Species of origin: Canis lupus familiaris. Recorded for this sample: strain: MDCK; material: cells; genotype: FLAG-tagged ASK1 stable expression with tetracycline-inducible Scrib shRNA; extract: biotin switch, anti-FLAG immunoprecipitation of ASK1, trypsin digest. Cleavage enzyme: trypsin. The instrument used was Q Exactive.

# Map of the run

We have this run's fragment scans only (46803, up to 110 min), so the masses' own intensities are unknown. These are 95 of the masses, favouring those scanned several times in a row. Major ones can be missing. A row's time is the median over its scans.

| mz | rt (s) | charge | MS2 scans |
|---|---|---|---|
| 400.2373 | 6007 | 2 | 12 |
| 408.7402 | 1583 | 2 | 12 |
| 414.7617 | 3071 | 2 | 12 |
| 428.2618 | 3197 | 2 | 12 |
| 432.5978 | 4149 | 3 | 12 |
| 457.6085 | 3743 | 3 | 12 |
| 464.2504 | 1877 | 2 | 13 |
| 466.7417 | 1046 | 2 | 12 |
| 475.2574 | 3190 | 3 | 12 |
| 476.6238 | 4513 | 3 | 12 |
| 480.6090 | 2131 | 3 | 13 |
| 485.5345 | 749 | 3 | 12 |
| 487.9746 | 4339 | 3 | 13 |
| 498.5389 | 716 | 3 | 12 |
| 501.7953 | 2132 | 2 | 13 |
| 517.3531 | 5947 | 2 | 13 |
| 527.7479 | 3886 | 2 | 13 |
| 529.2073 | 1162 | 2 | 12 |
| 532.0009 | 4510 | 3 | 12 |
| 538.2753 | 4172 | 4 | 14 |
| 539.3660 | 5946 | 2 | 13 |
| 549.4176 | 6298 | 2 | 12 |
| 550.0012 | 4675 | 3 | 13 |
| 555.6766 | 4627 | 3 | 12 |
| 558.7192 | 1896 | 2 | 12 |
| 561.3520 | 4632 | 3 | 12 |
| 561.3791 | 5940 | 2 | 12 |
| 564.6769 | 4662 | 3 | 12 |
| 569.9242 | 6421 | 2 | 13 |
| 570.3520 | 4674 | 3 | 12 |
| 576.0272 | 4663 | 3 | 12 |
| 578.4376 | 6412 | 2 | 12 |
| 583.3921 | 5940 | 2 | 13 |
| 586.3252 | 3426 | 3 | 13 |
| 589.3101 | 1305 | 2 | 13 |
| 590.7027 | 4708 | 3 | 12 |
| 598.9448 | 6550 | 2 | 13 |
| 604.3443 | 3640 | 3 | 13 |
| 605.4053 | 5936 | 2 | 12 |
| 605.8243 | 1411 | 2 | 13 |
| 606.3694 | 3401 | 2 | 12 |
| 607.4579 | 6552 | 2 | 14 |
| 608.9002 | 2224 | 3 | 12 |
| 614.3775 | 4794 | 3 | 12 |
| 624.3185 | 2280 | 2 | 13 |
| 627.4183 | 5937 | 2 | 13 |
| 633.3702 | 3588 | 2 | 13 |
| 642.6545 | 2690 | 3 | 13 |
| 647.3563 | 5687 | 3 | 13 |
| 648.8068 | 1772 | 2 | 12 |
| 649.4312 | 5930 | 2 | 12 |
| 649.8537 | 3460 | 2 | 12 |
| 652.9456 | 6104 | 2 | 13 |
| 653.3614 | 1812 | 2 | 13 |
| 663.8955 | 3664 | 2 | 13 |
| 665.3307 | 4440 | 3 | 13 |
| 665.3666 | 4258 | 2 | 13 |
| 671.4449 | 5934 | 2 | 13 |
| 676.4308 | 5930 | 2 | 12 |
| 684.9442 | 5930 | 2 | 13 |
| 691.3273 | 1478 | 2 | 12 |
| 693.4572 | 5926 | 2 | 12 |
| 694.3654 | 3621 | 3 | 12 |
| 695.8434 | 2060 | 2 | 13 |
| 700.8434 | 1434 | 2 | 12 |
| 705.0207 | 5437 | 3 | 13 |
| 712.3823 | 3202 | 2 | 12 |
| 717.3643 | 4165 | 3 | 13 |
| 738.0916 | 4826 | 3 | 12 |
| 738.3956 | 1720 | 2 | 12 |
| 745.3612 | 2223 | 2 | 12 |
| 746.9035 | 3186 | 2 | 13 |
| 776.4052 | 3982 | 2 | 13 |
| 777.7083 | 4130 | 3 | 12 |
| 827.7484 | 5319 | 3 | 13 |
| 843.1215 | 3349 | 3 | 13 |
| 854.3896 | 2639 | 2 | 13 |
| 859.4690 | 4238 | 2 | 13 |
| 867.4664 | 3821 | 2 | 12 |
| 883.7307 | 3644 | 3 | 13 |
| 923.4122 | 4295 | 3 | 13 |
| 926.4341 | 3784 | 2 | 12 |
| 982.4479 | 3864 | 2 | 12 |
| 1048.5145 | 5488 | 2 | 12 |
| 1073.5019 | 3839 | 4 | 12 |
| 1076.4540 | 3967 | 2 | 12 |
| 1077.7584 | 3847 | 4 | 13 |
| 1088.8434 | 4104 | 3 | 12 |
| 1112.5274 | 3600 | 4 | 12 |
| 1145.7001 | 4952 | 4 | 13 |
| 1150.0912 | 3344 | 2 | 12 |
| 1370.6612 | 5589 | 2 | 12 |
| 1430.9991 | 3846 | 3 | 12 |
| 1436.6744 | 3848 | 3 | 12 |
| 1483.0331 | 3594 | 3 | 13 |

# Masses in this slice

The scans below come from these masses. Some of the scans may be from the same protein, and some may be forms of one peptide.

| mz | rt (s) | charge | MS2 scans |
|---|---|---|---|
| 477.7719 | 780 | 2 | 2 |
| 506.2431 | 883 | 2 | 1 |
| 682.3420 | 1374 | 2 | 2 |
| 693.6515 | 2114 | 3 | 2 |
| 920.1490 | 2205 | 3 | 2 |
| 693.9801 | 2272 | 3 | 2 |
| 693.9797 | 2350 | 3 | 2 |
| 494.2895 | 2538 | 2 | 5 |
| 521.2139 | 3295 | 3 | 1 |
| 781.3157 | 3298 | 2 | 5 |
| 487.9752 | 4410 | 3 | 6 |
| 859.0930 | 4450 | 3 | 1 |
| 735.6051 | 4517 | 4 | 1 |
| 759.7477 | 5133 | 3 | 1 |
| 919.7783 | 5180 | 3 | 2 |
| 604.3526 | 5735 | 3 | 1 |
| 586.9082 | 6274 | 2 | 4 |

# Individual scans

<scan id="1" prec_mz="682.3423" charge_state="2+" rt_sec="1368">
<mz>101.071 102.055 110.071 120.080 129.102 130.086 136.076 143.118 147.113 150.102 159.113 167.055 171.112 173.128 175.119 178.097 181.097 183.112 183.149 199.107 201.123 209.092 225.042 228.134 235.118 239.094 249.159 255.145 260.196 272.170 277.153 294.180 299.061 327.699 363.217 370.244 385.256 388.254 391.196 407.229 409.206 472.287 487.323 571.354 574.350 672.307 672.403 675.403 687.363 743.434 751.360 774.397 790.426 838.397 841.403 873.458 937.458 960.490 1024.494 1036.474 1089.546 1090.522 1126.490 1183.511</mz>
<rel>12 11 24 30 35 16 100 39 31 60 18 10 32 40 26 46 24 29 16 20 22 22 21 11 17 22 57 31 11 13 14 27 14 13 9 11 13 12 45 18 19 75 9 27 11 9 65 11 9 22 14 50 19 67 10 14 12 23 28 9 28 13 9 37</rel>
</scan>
Interpretation: EPISVSSEQM(+15.99)LK, firm, 99%
From: Carbonic anhydrase (CA2, A0A8I3P092)
Ion assignments: 147.113 y1, 260.196 y2, 407.229 y3, 751.360 y6, 838.397 y7, 937.458 y8, 1024.494 y9, 129.102 y1-H2O, 130.086 y1-NH3, 687.363 y6-CH4SO, 774.397 y7-CH4SO, 960.490 y9-CH4SO, 209.092 b2-H2O, 409.206 b4-H2O, 102.055 a1, 199.107 a2, 101.071 imm(Q)

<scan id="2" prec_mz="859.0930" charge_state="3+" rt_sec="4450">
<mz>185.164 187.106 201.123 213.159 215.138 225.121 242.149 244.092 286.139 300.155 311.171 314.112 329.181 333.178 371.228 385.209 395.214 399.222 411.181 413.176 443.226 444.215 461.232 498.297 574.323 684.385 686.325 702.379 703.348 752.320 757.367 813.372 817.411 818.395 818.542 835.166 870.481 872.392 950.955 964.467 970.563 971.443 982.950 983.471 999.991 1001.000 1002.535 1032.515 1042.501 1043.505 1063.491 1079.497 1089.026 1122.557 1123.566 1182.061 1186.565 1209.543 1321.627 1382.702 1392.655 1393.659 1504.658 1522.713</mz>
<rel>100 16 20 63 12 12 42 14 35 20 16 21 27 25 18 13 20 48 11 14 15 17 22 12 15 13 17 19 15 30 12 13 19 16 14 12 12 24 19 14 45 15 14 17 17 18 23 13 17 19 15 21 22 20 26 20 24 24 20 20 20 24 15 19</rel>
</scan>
Interpretation: VLADVLGYSHQALEDFDQIQADK, firm, 99%
From: Metastasis-associated in colon cancer protein 1 (A0A8C0PIK2)
Ion assignments: 333.178 y3, 461.232 y4, 574.323 y5, 702.379 y6, 817.411 y7, 964.467 y8, 1079.497 y9, 1321.627 y11, 1392.655 y12, 982.950 y17 2+, 1089.026 y19 2+, 1182.061 y21 2+, 213.159 b2, 399.222 b4, 498.297 b5, 443.226 y4-H2O, 444.215 y4-NH3, 185.164 a2, 371.228 a4, 286.139 ADV internal, 300.155 LAD internal, 385.209 DVLG internal, 1393.659 y12 M+1

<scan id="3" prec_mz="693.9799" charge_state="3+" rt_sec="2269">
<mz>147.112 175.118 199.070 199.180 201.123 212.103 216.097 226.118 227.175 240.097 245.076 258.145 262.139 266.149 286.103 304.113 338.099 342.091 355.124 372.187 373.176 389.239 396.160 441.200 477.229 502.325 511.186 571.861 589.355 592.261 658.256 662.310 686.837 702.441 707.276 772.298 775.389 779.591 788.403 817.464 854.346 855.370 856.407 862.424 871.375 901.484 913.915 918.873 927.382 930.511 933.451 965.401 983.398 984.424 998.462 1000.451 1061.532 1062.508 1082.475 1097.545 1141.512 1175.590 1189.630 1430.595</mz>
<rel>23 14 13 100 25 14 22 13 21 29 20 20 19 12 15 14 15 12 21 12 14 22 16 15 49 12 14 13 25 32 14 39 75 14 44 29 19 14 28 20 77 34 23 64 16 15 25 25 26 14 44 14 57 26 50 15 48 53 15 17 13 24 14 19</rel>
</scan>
Interpretation: IINN(+0.98)GHSFNVEFDDSQDK, fair, 75%; IIN(+0.98)NGHSFNVEFDDSQDK, speculative, 15%; IINNGHSFN(+0.98)VEFDDSQDK, speculative, 5%
From: Carbonic anhydrase (CA2, A0A8I3P092)
Ion assignments (best match): 147.112 y1, 262.139 y2, 477.229 y4, 592.261 y5, 707.276 y6, 854.346 y7, 983.398 y8, 1082.475 y9, 1430.595 y12, 927.382 y16 2+, 227.175 b2, 998.462 b9, 1097.545 b10, 372.187 y3-H2O, 373.176 y3-NH3, 965.401 y8-H2O, 918.873 y16-NH3 2+, 199.180 a2

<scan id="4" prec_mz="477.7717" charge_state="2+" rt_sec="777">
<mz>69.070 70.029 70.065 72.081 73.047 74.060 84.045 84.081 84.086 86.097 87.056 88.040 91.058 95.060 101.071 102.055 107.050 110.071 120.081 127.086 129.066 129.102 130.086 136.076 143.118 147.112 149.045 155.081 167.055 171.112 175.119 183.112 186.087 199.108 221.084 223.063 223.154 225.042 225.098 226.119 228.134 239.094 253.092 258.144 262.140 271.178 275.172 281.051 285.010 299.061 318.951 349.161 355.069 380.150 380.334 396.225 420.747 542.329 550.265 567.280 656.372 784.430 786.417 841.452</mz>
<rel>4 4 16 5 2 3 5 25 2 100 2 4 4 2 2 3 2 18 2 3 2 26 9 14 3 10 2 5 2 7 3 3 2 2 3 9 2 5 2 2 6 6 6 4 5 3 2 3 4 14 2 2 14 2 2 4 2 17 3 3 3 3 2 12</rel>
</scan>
Interpretation: IGGANPGLQK, firm, 99%
From: Carbonic anhydrase (CA2, A0A8I3P092)
Ion assignments: 147.112 y1, 275.172 y2, 542.329 y5, 656.372 y6, 784.430 y8, 841.452 y9, 171.112 b2, 228.134 b3, 129.102 y1-H2O, 130.086 y1-NH3, 258.144 y2-NH3, 550.265 b7-NH3, 143.118 a2, 127.086 PG-CO internal, 129.066 GA internal, 155.081 PG internal, 186.087 AN internal, 396.225 PGLQ internal, 70.065 imm(P), 84.045 imm(Q-NH3), 84.081 imm(K-NH3), 86.097 imm(L/I), 87.056 imm(N), 101.071 imm(Q)

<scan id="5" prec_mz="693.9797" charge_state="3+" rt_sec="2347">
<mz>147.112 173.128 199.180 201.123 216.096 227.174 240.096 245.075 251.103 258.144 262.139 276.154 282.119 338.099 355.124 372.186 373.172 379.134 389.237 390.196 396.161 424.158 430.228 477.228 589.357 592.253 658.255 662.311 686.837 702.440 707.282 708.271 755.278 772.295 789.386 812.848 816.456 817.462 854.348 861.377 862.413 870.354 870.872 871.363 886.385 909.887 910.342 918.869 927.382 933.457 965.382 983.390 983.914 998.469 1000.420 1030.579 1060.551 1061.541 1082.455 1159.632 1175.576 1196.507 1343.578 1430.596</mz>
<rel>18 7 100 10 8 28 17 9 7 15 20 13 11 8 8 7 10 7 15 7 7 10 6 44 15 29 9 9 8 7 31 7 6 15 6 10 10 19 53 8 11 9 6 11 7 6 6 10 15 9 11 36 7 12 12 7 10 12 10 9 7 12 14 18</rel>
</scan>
Interpretation: IINN(+0.98)GHSFNVEFDDSQDK, good, 95%
From: Carbonic anhydrase (CA2, A0A8I3P092)
Ion assignments: 147.112 y1, 262.139 y2, 390.196 y3, 477.228 y4, 592.253 y5, 707.282 y6, 854.348 y7, 983.390 y8, 1082.455 y9, 1196.507 y10, 1343.578 y11, 1430.596 y12, 812.848 y14 2+, 870.354 y15 2+, 927.382 y16 2+, 983.914 y17 2+, 227.174 b2, 998.469 b9, 909.887 b16 2+, 372.186 y3-H2O, 373.172 y3-NH3, 965.382 y8-H2O, 918.869 y16-NH3 2+, 199.180 a2, 216.096 SQ internal, 282.119 GHS internal, 424.158 NN(+0.98)GH internal

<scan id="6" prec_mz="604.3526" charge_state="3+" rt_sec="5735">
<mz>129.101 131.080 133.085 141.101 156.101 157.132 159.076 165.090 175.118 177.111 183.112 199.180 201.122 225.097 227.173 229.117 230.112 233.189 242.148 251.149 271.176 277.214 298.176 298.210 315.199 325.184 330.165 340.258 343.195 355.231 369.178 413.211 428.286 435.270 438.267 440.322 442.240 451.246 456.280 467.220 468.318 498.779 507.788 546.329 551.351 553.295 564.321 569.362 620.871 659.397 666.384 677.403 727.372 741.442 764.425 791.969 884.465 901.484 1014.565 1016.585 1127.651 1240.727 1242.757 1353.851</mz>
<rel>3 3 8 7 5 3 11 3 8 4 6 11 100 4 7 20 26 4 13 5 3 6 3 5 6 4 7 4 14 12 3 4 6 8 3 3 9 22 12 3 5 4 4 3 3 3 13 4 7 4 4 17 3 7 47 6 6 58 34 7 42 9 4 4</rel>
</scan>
Interpretation: DLTGALILIHSLEFLR, firm, 99%
From: Metastasis-associated in colon cancer protein 1 (A0A8C0PIK2)
Ion assignments: 175.118 y1, 435.270 y3, 677.403 y5, 764.425 y6, 901.484 y7, 451.246 y7 2+, 1014.565 y8, 507.788 y8 2+, 1127.651 y9, 1240.727 y10, 620.871 y10 2+, 741.442 y13 2+, 791.969 y14 2+, 229.117 b2, 330.165 b3, 271.176 y2-NH3, 884.465 y7-NH3, 442.240 y7-H2O 2+, 498.779 y8-H2O 2+, 369.178 b4-H2O, 553.295 b6-H2O, 666.384 b7-H2O, 201.122 a2, 131.080 TG-CO internal, 159.076 TG internal, 199.180 LI-CO internal, 225.097 HS internal, 227.173 LI internal, 230.112 TGA internal, 242.148 GAL internal, 251.149 IH internal, 298.210 ALI internal, 340.258 LIL internal, 343.195 LTGA internal, 355.231 GALI internal, 467.220 HSLE internal

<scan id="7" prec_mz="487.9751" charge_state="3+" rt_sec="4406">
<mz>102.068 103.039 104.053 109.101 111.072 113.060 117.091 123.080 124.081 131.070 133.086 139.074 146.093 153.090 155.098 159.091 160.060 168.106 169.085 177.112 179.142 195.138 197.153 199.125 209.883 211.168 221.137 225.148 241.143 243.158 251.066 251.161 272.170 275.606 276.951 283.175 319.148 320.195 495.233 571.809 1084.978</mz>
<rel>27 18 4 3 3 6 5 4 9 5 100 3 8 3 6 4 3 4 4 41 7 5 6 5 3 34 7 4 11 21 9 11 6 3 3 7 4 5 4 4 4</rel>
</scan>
Interpretation: unidentified

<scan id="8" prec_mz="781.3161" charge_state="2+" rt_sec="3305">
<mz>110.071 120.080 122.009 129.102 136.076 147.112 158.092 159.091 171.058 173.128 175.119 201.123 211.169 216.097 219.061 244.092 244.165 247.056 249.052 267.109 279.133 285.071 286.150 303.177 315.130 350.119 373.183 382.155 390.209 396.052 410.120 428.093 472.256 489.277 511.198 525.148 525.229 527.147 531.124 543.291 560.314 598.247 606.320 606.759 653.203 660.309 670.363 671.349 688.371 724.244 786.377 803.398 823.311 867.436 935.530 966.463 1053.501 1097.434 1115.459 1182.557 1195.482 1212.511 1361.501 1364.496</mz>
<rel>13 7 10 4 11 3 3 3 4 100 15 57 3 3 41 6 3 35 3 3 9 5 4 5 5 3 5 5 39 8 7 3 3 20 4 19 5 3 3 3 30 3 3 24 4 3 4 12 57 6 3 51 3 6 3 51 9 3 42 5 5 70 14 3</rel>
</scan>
Interpretation: SLC[+45.9877]PC[+45.9877]YDQAVSQR, good, 90%
From: Carbonic anhydrase (CA2, A0A8I3P092)
Ion assignments: 175.119 y1, 303.177 y2, 390.209 y3, 489.277 y4, 560.314 y5, 688.371 y6, 803.398 y7, 966.463 y8, 1115.459 y9, 1212.511 y10, 606.759 y10 2+, 1361.501 y11, 201.123 b2, 350.119 b3, 158.092 y1-NH3, 286.150 y2-NH3, 373.183 y3-NH3, 543.291 y5-NH3, 670.363 y6-H2O, 671.349 y6-NH3, 786.377 y7-NH3, 1195.482 y10-NH3, 598.247 y10-NH3 2+, 173.128 a2, 216.097 SQ internal, 219.061 C[+45.9877]P-CO internal, 244.092 DQ internal, 247.056 C[+45.9877]P internal, 315.130 DQA internal, 396.052 C[+45.9877]PC[+45.9877] internal, 410.120 PC[+45.9877]Y internal, 428.093 C[+45.9877]YD internal, 525.148 PC[+45.9877]YD internal, 653.203 PC[+45.9877]YDQ internal, 724.244 PC[+45.9877]YDQA internal, 136.076 imm(Y)

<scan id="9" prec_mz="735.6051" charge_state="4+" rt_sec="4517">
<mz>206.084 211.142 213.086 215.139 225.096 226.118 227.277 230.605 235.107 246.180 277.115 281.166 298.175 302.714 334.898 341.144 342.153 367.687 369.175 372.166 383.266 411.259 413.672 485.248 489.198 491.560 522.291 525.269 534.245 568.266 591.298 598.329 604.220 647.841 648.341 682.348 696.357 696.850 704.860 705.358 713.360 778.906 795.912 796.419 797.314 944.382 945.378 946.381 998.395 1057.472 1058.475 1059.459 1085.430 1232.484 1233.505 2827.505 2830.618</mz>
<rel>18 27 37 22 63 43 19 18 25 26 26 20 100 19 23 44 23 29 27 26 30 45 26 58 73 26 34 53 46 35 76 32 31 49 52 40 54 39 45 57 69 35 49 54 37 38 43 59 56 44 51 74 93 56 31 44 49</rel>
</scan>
Interpretation: HSFLLDKPQDLNISVFSC[+45.9877]DPDFEVK, good, 90%
From: Metastasis-associated in colon cancer protein 1 (A0A8C0PIK2)
Ion assignments: 246.180 y2, 522.291 y4, 367.687 y6 2+, 998.395 y8, 1085.430 y9, 1232.484 y10, 225.096 b2, 372.166 b3, 485.248 b4, 598.329 b5, 713.360 b6, 591.298 b10 2+, 647.841 b11 2+, 704.860 b12 2+, 525.269 b9-NH3 2+, 696.357 b12-NH3 2+, 795.912 b14-H2O 2+, 796.419 b14-NH3 2+, 341.144 PQD internal, 489.198 PDFE internal, 568.266 PQDLN internal, 648.341 b11 2+ M+1, 705.358 b12 2+ M+1

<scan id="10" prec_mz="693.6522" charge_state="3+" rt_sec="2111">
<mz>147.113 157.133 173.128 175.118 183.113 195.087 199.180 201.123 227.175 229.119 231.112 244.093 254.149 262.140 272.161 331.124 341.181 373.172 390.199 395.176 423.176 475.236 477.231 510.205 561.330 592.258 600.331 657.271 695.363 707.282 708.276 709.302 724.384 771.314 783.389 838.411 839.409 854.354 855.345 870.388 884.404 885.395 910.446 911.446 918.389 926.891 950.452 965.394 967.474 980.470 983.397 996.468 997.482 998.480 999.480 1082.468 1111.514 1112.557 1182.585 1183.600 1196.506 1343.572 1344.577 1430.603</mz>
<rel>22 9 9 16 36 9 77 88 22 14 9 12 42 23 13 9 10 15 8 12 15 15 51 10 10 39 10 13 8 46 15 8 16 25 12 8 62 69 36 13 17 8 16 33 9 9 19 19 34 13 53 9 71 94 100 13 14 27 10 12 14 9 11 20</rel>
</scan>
Relative to scan 5, the neutral mass is about 0.98 Da lighter. Shared peaks include that scan's y5, y6, y7, y8, y9, y10, y11 and y12. Shifted by that mass, divided by the ion's charge: that scan's b9 to 997.482, y16 2+ to 926.891.
Interpretation: IINNGHSFNVEFDDSQDK, firm, 99%
From: Carbonic anhydrase (CA2, A0A8I3P092)
Ion assignments: 147.113 y1, 262.140 y2, 390.199 y3, 477.231 y4, 592.258 y5, 707.282 y6, 854.354 y7, 983.397 y8, 1082.468 y9, 1196.506 y10, 1343.572 y11, 1430.603 y12, 926.891 y16 2+, 227.175 b2, 997.482 b9, 373.172 y3-NH3, 965.394 y8-H2O, 199.180 a2, 331.124 DSQ internal, 423.176 NNGH internal, 1344.577 y11 M+1

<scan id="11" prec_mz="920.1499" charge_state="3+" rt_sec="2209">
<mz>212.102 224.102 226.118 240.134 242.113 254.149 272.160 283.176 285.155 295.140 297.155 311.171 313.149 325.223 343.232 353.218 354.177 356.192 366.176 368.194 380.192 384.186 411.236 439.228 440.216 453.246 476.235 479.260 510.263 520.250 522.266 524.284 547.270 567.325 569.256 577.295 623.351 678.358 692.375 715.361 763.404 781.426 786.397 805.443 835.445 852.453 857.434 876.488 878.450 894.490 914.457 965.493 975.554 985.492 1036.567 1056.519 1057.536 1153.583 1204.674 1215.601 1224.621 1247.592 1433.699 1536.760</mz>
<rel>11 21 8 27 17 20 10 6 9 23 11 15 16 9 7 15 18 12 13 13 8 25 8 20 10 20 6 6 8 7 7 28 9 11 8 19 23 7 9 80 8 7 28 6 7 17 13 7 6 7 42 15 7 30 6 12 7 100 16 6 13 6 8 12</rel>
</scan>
Interpretation: LASVPAGGAVAVSAAPGSAAPAAGAAPAAAEEK, good, 90%
From: Large ribosomal subunit protein P2 (RPLP2, A0A8C0T941)
Ion assignments: 476.235 y4, 547.270 y5, 715.361 y7, 786.397 y8, 857.434 y9, 914.457 y10, 985.492 y11, 1153.583 y13, 577.295 y13 2+, 1224.621 y14, 1536.760 y18, 272.160 b3, 520.250 y12-NH3 2+, 254.149 b3-H2O, 353.218 b4-H2O, 876.488 b11-H2O, 975.554 b12-H2O, 1204.674 b15-H2O, 224.102 PGS-H2O internal, 226.118 PAG internal, 240.134 AAP internal, 242.113 PGS internal, 285.155 GGAV internal, 297.155 AAPG internal, 311.171 AAPA internal, 313.149 APGS internal, 354.177 PAGGA internal, 368.194 PAAGA internal, 384.186 PGSAA internal, 439.228 PAAGAA internal, 440.216 PAAAE internal, 453.246 PAGGAV internal, 569.256 PAAAEE internal

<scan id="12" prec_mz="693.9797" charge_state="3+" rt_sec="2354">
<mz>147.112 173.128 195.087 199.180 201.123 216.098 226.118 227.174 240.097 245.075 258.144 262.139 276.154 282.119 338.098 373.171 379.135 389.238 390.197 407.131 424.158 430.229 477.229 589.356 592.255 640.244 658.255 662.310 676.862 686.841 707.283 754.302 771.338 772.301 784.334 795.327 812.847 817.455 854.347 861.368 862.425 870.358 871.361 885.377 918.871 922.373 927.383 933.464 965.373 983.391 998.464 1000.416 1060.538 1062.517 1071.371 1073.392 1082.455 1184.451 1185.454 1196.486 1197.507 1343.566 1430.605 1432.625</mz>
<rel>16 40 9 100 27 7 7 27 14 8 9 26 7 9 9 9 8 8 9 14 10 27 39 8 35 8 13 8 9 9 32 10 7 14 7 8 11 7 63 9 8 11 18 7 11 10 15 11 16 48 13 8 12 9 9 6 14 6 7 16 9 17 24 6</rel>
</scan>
Same precursor as scan 5 and at about the same time. The peaks in common include scan 5's y7, y8, y9, y11, y12, y14 2+, y15 2+ and y16 2+.
Interpretation: IINN(+0.98)GHSFNVEFDDSQDK, firm, 98%
From: Carbonic anhydrase (CA2, A0A8I3P092)
Ion assignments: 147.112 y1, 262.139 y2, 390.197 y3, 477.229 y4, 592.255 y5, 707.283 y6, 854.347 y7, 983.391 y8, 1082.455 y9, 1343.566 y11, 1430.605 y12, 784.334 y13 2+, 812.847 y14 2+, 870.358 y15 2+, 927.383 y16 2+, 227.174 b2, 998.464 b9, 373.171 y3-NH3, 965.373 y8-H2O, 918.871 y16-NH3 2+, 199.180 a2, 195.087 GH internal, 216.098 SQ internal, 282.119 GHS internal, 424.158 NN(+0.98)GH internal

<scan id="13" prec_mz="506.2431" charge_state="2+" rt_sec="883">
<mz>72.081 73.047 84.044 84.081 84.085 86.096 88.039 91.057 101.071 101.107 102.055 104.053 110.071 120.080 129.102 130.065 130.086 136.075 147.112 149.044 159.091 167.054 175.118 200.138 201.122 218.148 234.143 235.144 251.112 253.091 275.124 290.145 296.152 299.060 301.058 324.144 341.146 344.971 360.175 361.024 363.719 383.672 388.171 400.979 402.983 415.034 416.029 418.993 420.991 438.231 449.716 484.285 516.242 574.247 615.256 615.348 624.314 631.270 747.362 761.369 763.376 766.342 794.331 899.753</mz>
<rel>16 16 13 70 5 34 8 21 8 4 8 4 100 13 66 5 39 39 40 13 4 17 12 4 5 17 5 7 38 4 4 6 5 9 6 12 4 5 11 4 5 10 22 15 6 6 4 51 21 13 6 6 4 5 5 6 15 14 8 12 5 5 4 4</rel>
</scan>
Interpretation: (+42.01)-AHHWGYAK, firm, 99%
From: Carbonic anhydrase (CA2, A0A8I3P092)
Ion assignments: 147.112 y1, 218.148 y2, 438.231 y4, 624.314 y5, 761.369 y6, 449.716 y7 2+, 251.112 b2, 388.171 b3, 574.247 b4, 631.270 b5, 794.331 b6, 129.102 y1-H2O, 130.086 y1-NH3, 200.138 y2-H2O, 201.122 y2-NH3, 360.175 a3, 766.342 a6, 275.124 HH internal, 296.152 HW-CO internal, 324.144 HW internal, 84.081 imm(K-NH3), 101.107 imm(K), 110.071 imm(H), 136.075 imm(Y), 159.091 imm(W)

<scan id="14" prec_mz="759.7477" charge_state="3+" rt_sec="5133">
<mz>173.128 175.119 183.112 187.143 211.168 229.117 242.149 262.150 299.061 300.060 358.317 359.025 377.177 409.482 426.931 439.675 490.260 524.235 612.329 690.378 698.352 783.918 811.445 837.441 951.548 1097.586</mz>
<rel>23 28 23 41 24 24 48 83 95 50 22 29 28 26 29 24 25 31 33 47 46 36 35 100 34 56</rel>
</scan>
Interpretation: QLLAGEVVNQQFLFSLIDSR, firm, 99%
From: Metastasis-associated in colon cancer protein 1 (A0A8C0PIK2)
Ion assignments: 175.119 y1, 262.150 y2, 377.177 y3, 490.260 y4, 690.378 y6, 837.441 y7, 1097.586 y9, 783.918 y13 2+, 242.149 b2, 612.329 b6, 229.117 EV internal

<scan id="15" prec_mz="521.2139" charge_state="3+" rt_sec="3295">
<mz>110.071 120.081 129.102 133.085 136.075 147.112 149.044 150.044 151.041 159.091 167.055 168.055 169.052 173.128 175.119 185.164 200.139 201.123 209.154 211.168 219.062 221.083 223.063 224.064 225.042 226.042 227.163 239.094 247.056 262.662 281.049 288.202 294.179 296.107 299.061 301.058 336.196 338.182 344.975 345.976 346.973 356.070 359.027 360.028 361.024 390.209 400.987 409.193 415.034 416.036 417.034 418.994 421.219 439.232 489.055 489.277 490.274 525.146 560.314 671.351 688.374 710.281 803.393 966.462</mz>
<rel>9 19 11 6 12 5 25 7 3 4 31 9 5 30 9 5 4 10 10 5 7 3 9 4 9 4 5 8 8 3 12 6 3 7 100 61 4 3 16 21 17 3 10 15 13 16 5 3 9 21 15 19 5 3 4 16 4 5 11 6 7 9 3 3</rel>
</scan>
The same neutral mass as scan 8, in a different charge state and at about the same time. The peaks in common include that scan's b2, y1, y3, y4, y5, y6, y7 and y8.
Interpretation: SLC[+45.9877]PC[+45.9877]YDQAVSQR, good, 90%
From: Carbonic anhydrase (CA2, A0A8I3P092)
Ion assignments: 175.119 y1, 390.209 y3, 489.277 y4, 560.314 y5, 688.374 y6, 803.393 y7, 966.462 y8, 201.123 b2, 671.351 y6-NH3, 173.128 a2, 136.075 imm(Y)

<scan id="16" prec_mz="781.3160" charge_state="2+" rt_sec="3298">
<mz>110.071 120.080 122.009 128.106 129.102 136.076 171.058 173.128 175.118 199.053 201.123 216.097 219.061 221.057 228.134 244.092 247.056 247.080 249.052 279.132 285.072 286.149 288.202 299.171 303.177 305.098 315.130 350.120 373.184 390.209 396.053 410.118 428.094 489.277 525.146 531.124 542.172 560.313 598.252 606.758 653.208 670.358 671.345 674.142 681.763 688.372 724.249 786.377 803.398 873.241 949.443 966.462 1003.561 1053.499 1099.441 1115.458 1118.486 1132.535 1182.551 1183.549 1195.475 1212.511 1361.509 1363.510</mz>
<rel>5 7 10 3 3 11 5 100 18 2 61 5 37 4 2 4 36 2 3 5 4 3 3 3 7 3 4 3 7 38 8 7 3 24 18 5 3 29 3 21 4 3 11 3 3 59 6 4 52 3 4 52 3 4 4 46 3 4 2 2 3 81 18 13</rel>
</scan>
The same precursor as scan 8 and at about the same time. Recurring here: that scan's y5, y6, y7, y8, y9, y10, y10 2+ and y11.
Interpretation: SLC[+45.9877]PC[+45.9877]YDQAVSQR, good, 90%
From: Carbonic anhydrase (CA2, A0A8I3P092)
Ion assignments: 175.118 y1, 303.177 y2, 390.209 y3, 489.277 y4, 560.313 y5, 688.372 y6, 803.398 y7, 966.462 y8, 1115.458 y9, 1212.511 y10, 606.758 y10 2+, 1361.509 y11, 201.123 b2, 350.120 b3, 286.149 y2-NH3, 373.184 y3-NH3, 670.358 y6-H2O, 671.345 y6-NH3, 786.377 y7-NH3, 949.443 y8-NH3, 1195.475 y10-NH3, 598.252 y10-NH3 2+, 173.128 a2, 216.097 SQ internal, 219.061 C[+45.9877]P-CO internal, 244.092 DQ internal, 247.056 C[+45.9877]P internal, 299.171 QAV internal, 315.130 DQA internal, 396.053 C[+45.9877]PC[+45.9877] internal, 410.118 PC[+45.9877]Y internal, 428.094 C[+45.9877]YD internal, 525.146 PC[+45.9877]YD internal, 653.208 PC[+45.9877]YDQ internal, 136.076 imm(Y)

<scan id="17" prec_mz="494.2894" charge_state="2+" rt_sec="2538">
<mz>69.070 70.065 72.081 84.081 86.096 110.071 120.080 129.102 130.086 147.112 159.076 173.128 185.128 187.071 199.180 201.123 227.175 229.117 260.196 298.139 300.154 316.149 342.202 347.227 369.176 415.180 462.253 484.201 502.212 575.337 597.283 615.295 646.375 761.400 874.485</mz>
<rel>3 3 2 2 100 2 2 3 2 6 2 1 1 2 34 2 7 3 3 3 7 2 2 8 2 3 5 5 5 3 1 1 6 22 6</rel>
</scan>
Interpretation: ILDALDSIK, firm, 99%
From: Carbonic anhydrase (CA2, A0A8I3P092)
Ion assignments: 147.112 y1, 260.196 y2, 347.227 y3, 462.253 y4, 575.337 y5, 646.375 y6, 761.400 y7, 874.485 y8, 227.175 b2, 342.202 b3, 129.102 y1-H2O, 130.086 y1-NH3, 199.180 a2, 159.076 DA-CO internal, 173.128 SI-CO internal, 185.128 AL internal, 187.071 DA internal, 201.123 SI internal, 229.117 LD internal, 298.139 LDS-H2O internal, 300.154 LDA internal, 316.149 LDS internal, 415.180 DALD internal, 84.081 imm(K-NH3), 86.096 imm(L/I)

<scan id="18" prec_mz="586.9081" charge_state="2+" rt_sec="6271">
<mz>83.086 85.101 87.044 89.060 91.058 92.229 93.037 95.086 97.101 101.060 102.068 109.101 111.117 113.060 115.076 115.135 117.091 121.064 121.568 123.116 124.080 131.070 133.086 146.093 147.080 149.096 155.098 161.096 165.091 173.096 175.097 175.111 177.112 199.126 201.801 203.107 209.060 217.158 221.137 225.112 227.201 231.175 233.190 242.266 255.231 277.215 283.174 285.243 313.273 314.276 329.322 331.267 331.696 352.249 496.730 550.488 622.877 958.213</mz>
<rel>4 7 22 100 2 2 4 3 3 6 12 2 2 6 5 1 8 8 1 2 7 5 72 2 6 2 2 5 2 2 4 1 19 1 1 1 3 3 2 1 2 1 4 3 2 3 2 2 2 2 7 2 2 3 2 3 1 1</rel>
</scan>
Interpretation: none found

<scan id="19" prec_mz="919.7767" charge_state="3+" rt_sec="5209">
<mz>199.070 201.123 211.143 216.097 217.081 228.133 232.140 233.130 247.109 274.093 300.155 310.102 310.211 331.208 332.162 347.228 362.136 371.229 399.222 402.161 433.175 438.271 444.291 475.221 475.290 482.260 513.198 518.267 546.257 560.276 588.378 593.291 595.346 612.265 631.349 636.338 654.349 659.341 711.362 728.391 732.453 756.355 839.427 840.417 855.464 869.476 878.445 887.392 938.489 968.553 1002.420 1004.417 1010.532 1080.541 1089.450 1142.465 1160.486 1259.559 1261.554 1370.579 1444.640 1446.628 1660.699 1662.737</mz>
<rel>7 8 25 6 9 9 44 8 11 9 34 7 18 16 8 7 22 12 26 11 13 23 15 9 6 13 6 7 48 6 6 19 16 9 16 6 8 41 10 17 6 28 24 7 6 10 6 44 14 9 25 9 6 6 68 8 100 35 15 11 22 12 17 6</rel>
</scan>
Interpretation: unidentified

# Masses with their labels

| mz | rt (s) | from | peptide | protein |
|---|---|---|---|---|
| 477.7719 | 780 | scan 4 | IGGANPGLQK | CA2 |
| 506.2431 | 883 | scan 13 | (+42.01)-AHHWGYAK | CA2 |
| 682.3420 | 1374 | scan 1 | EPISVSSEQM(+15.99)LK | CA2 |
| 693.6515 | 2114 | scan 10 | IINNGHSFNVEFDDSQDK | CA2 |
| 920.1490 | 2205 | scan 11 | LASVPAGGAVAVSAAPGSAAPAAGAAPAAAEEK | RPLP2 |
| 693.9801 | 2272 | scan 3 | IINN(+0.98)GHSFNVEFDDSQDK (site uncertain) | CA2 |
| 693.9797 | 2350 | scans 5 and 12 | IINN(+0.98)GHSFNVEFDDSQDK | CA2 |
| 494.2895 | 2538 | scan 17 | ILDALDSIK | CA2 |
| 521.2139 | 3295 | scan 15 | SLC[+45.9877]PC[+45.9877]YDQAVSQR | CA2 |
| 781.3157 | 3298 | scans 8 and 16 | SLC[+45.9877]PC[+45.9877]YDQAVSQR | CA2 |
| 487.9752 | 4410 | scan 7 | probably an ethoxylated polymer, one of a series 44.026 Da apart in neutral mass | - |
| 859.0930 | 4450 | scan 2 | VLADVLGYSHQALEDFDQIQADK | Metastasis-associated in colon cancer protein 1 (A0A8C0PIK2) |
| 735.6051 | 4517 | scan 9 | HSFLLDKPQDLNISVFSC[+45.9877]DPDFEVK | Metastasis-associated in colon cancer protein 1 (A0A8C0PIK2) |
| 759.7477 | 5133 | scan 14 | QLLAGEVVNQQFLFSLIDSR | Metastasis-associated in colon cancer protein 1 (A0A8C0PIK2) |
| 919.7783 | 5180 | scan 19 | unknown | - |
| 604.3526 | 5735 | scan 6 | DLTGALILIHSLEFLR | Metastasis-associated in colon cancer protein 1 (A0A8C0PIK2) |
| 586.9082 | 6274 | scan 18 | unknown | - |

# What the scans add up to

- Scans 1, 3, 4, 5, 8, 10, 12, 13, 15, 16 and 17: 6 peptides of Carbonic anhydrase (CA2, A0A8I3P092). These scans cover residues 2-9, 46-76, 149-167 and 213-224 of its 273 residues.
- Scans 2, 6, 9 and 14: 4 peptides of Metastasis-associated in colon cancer protein 1 (A0A8C0PIK2). These scans cover residues 454-478, 489-508, 696-718 and 857-872 of its 882 residues.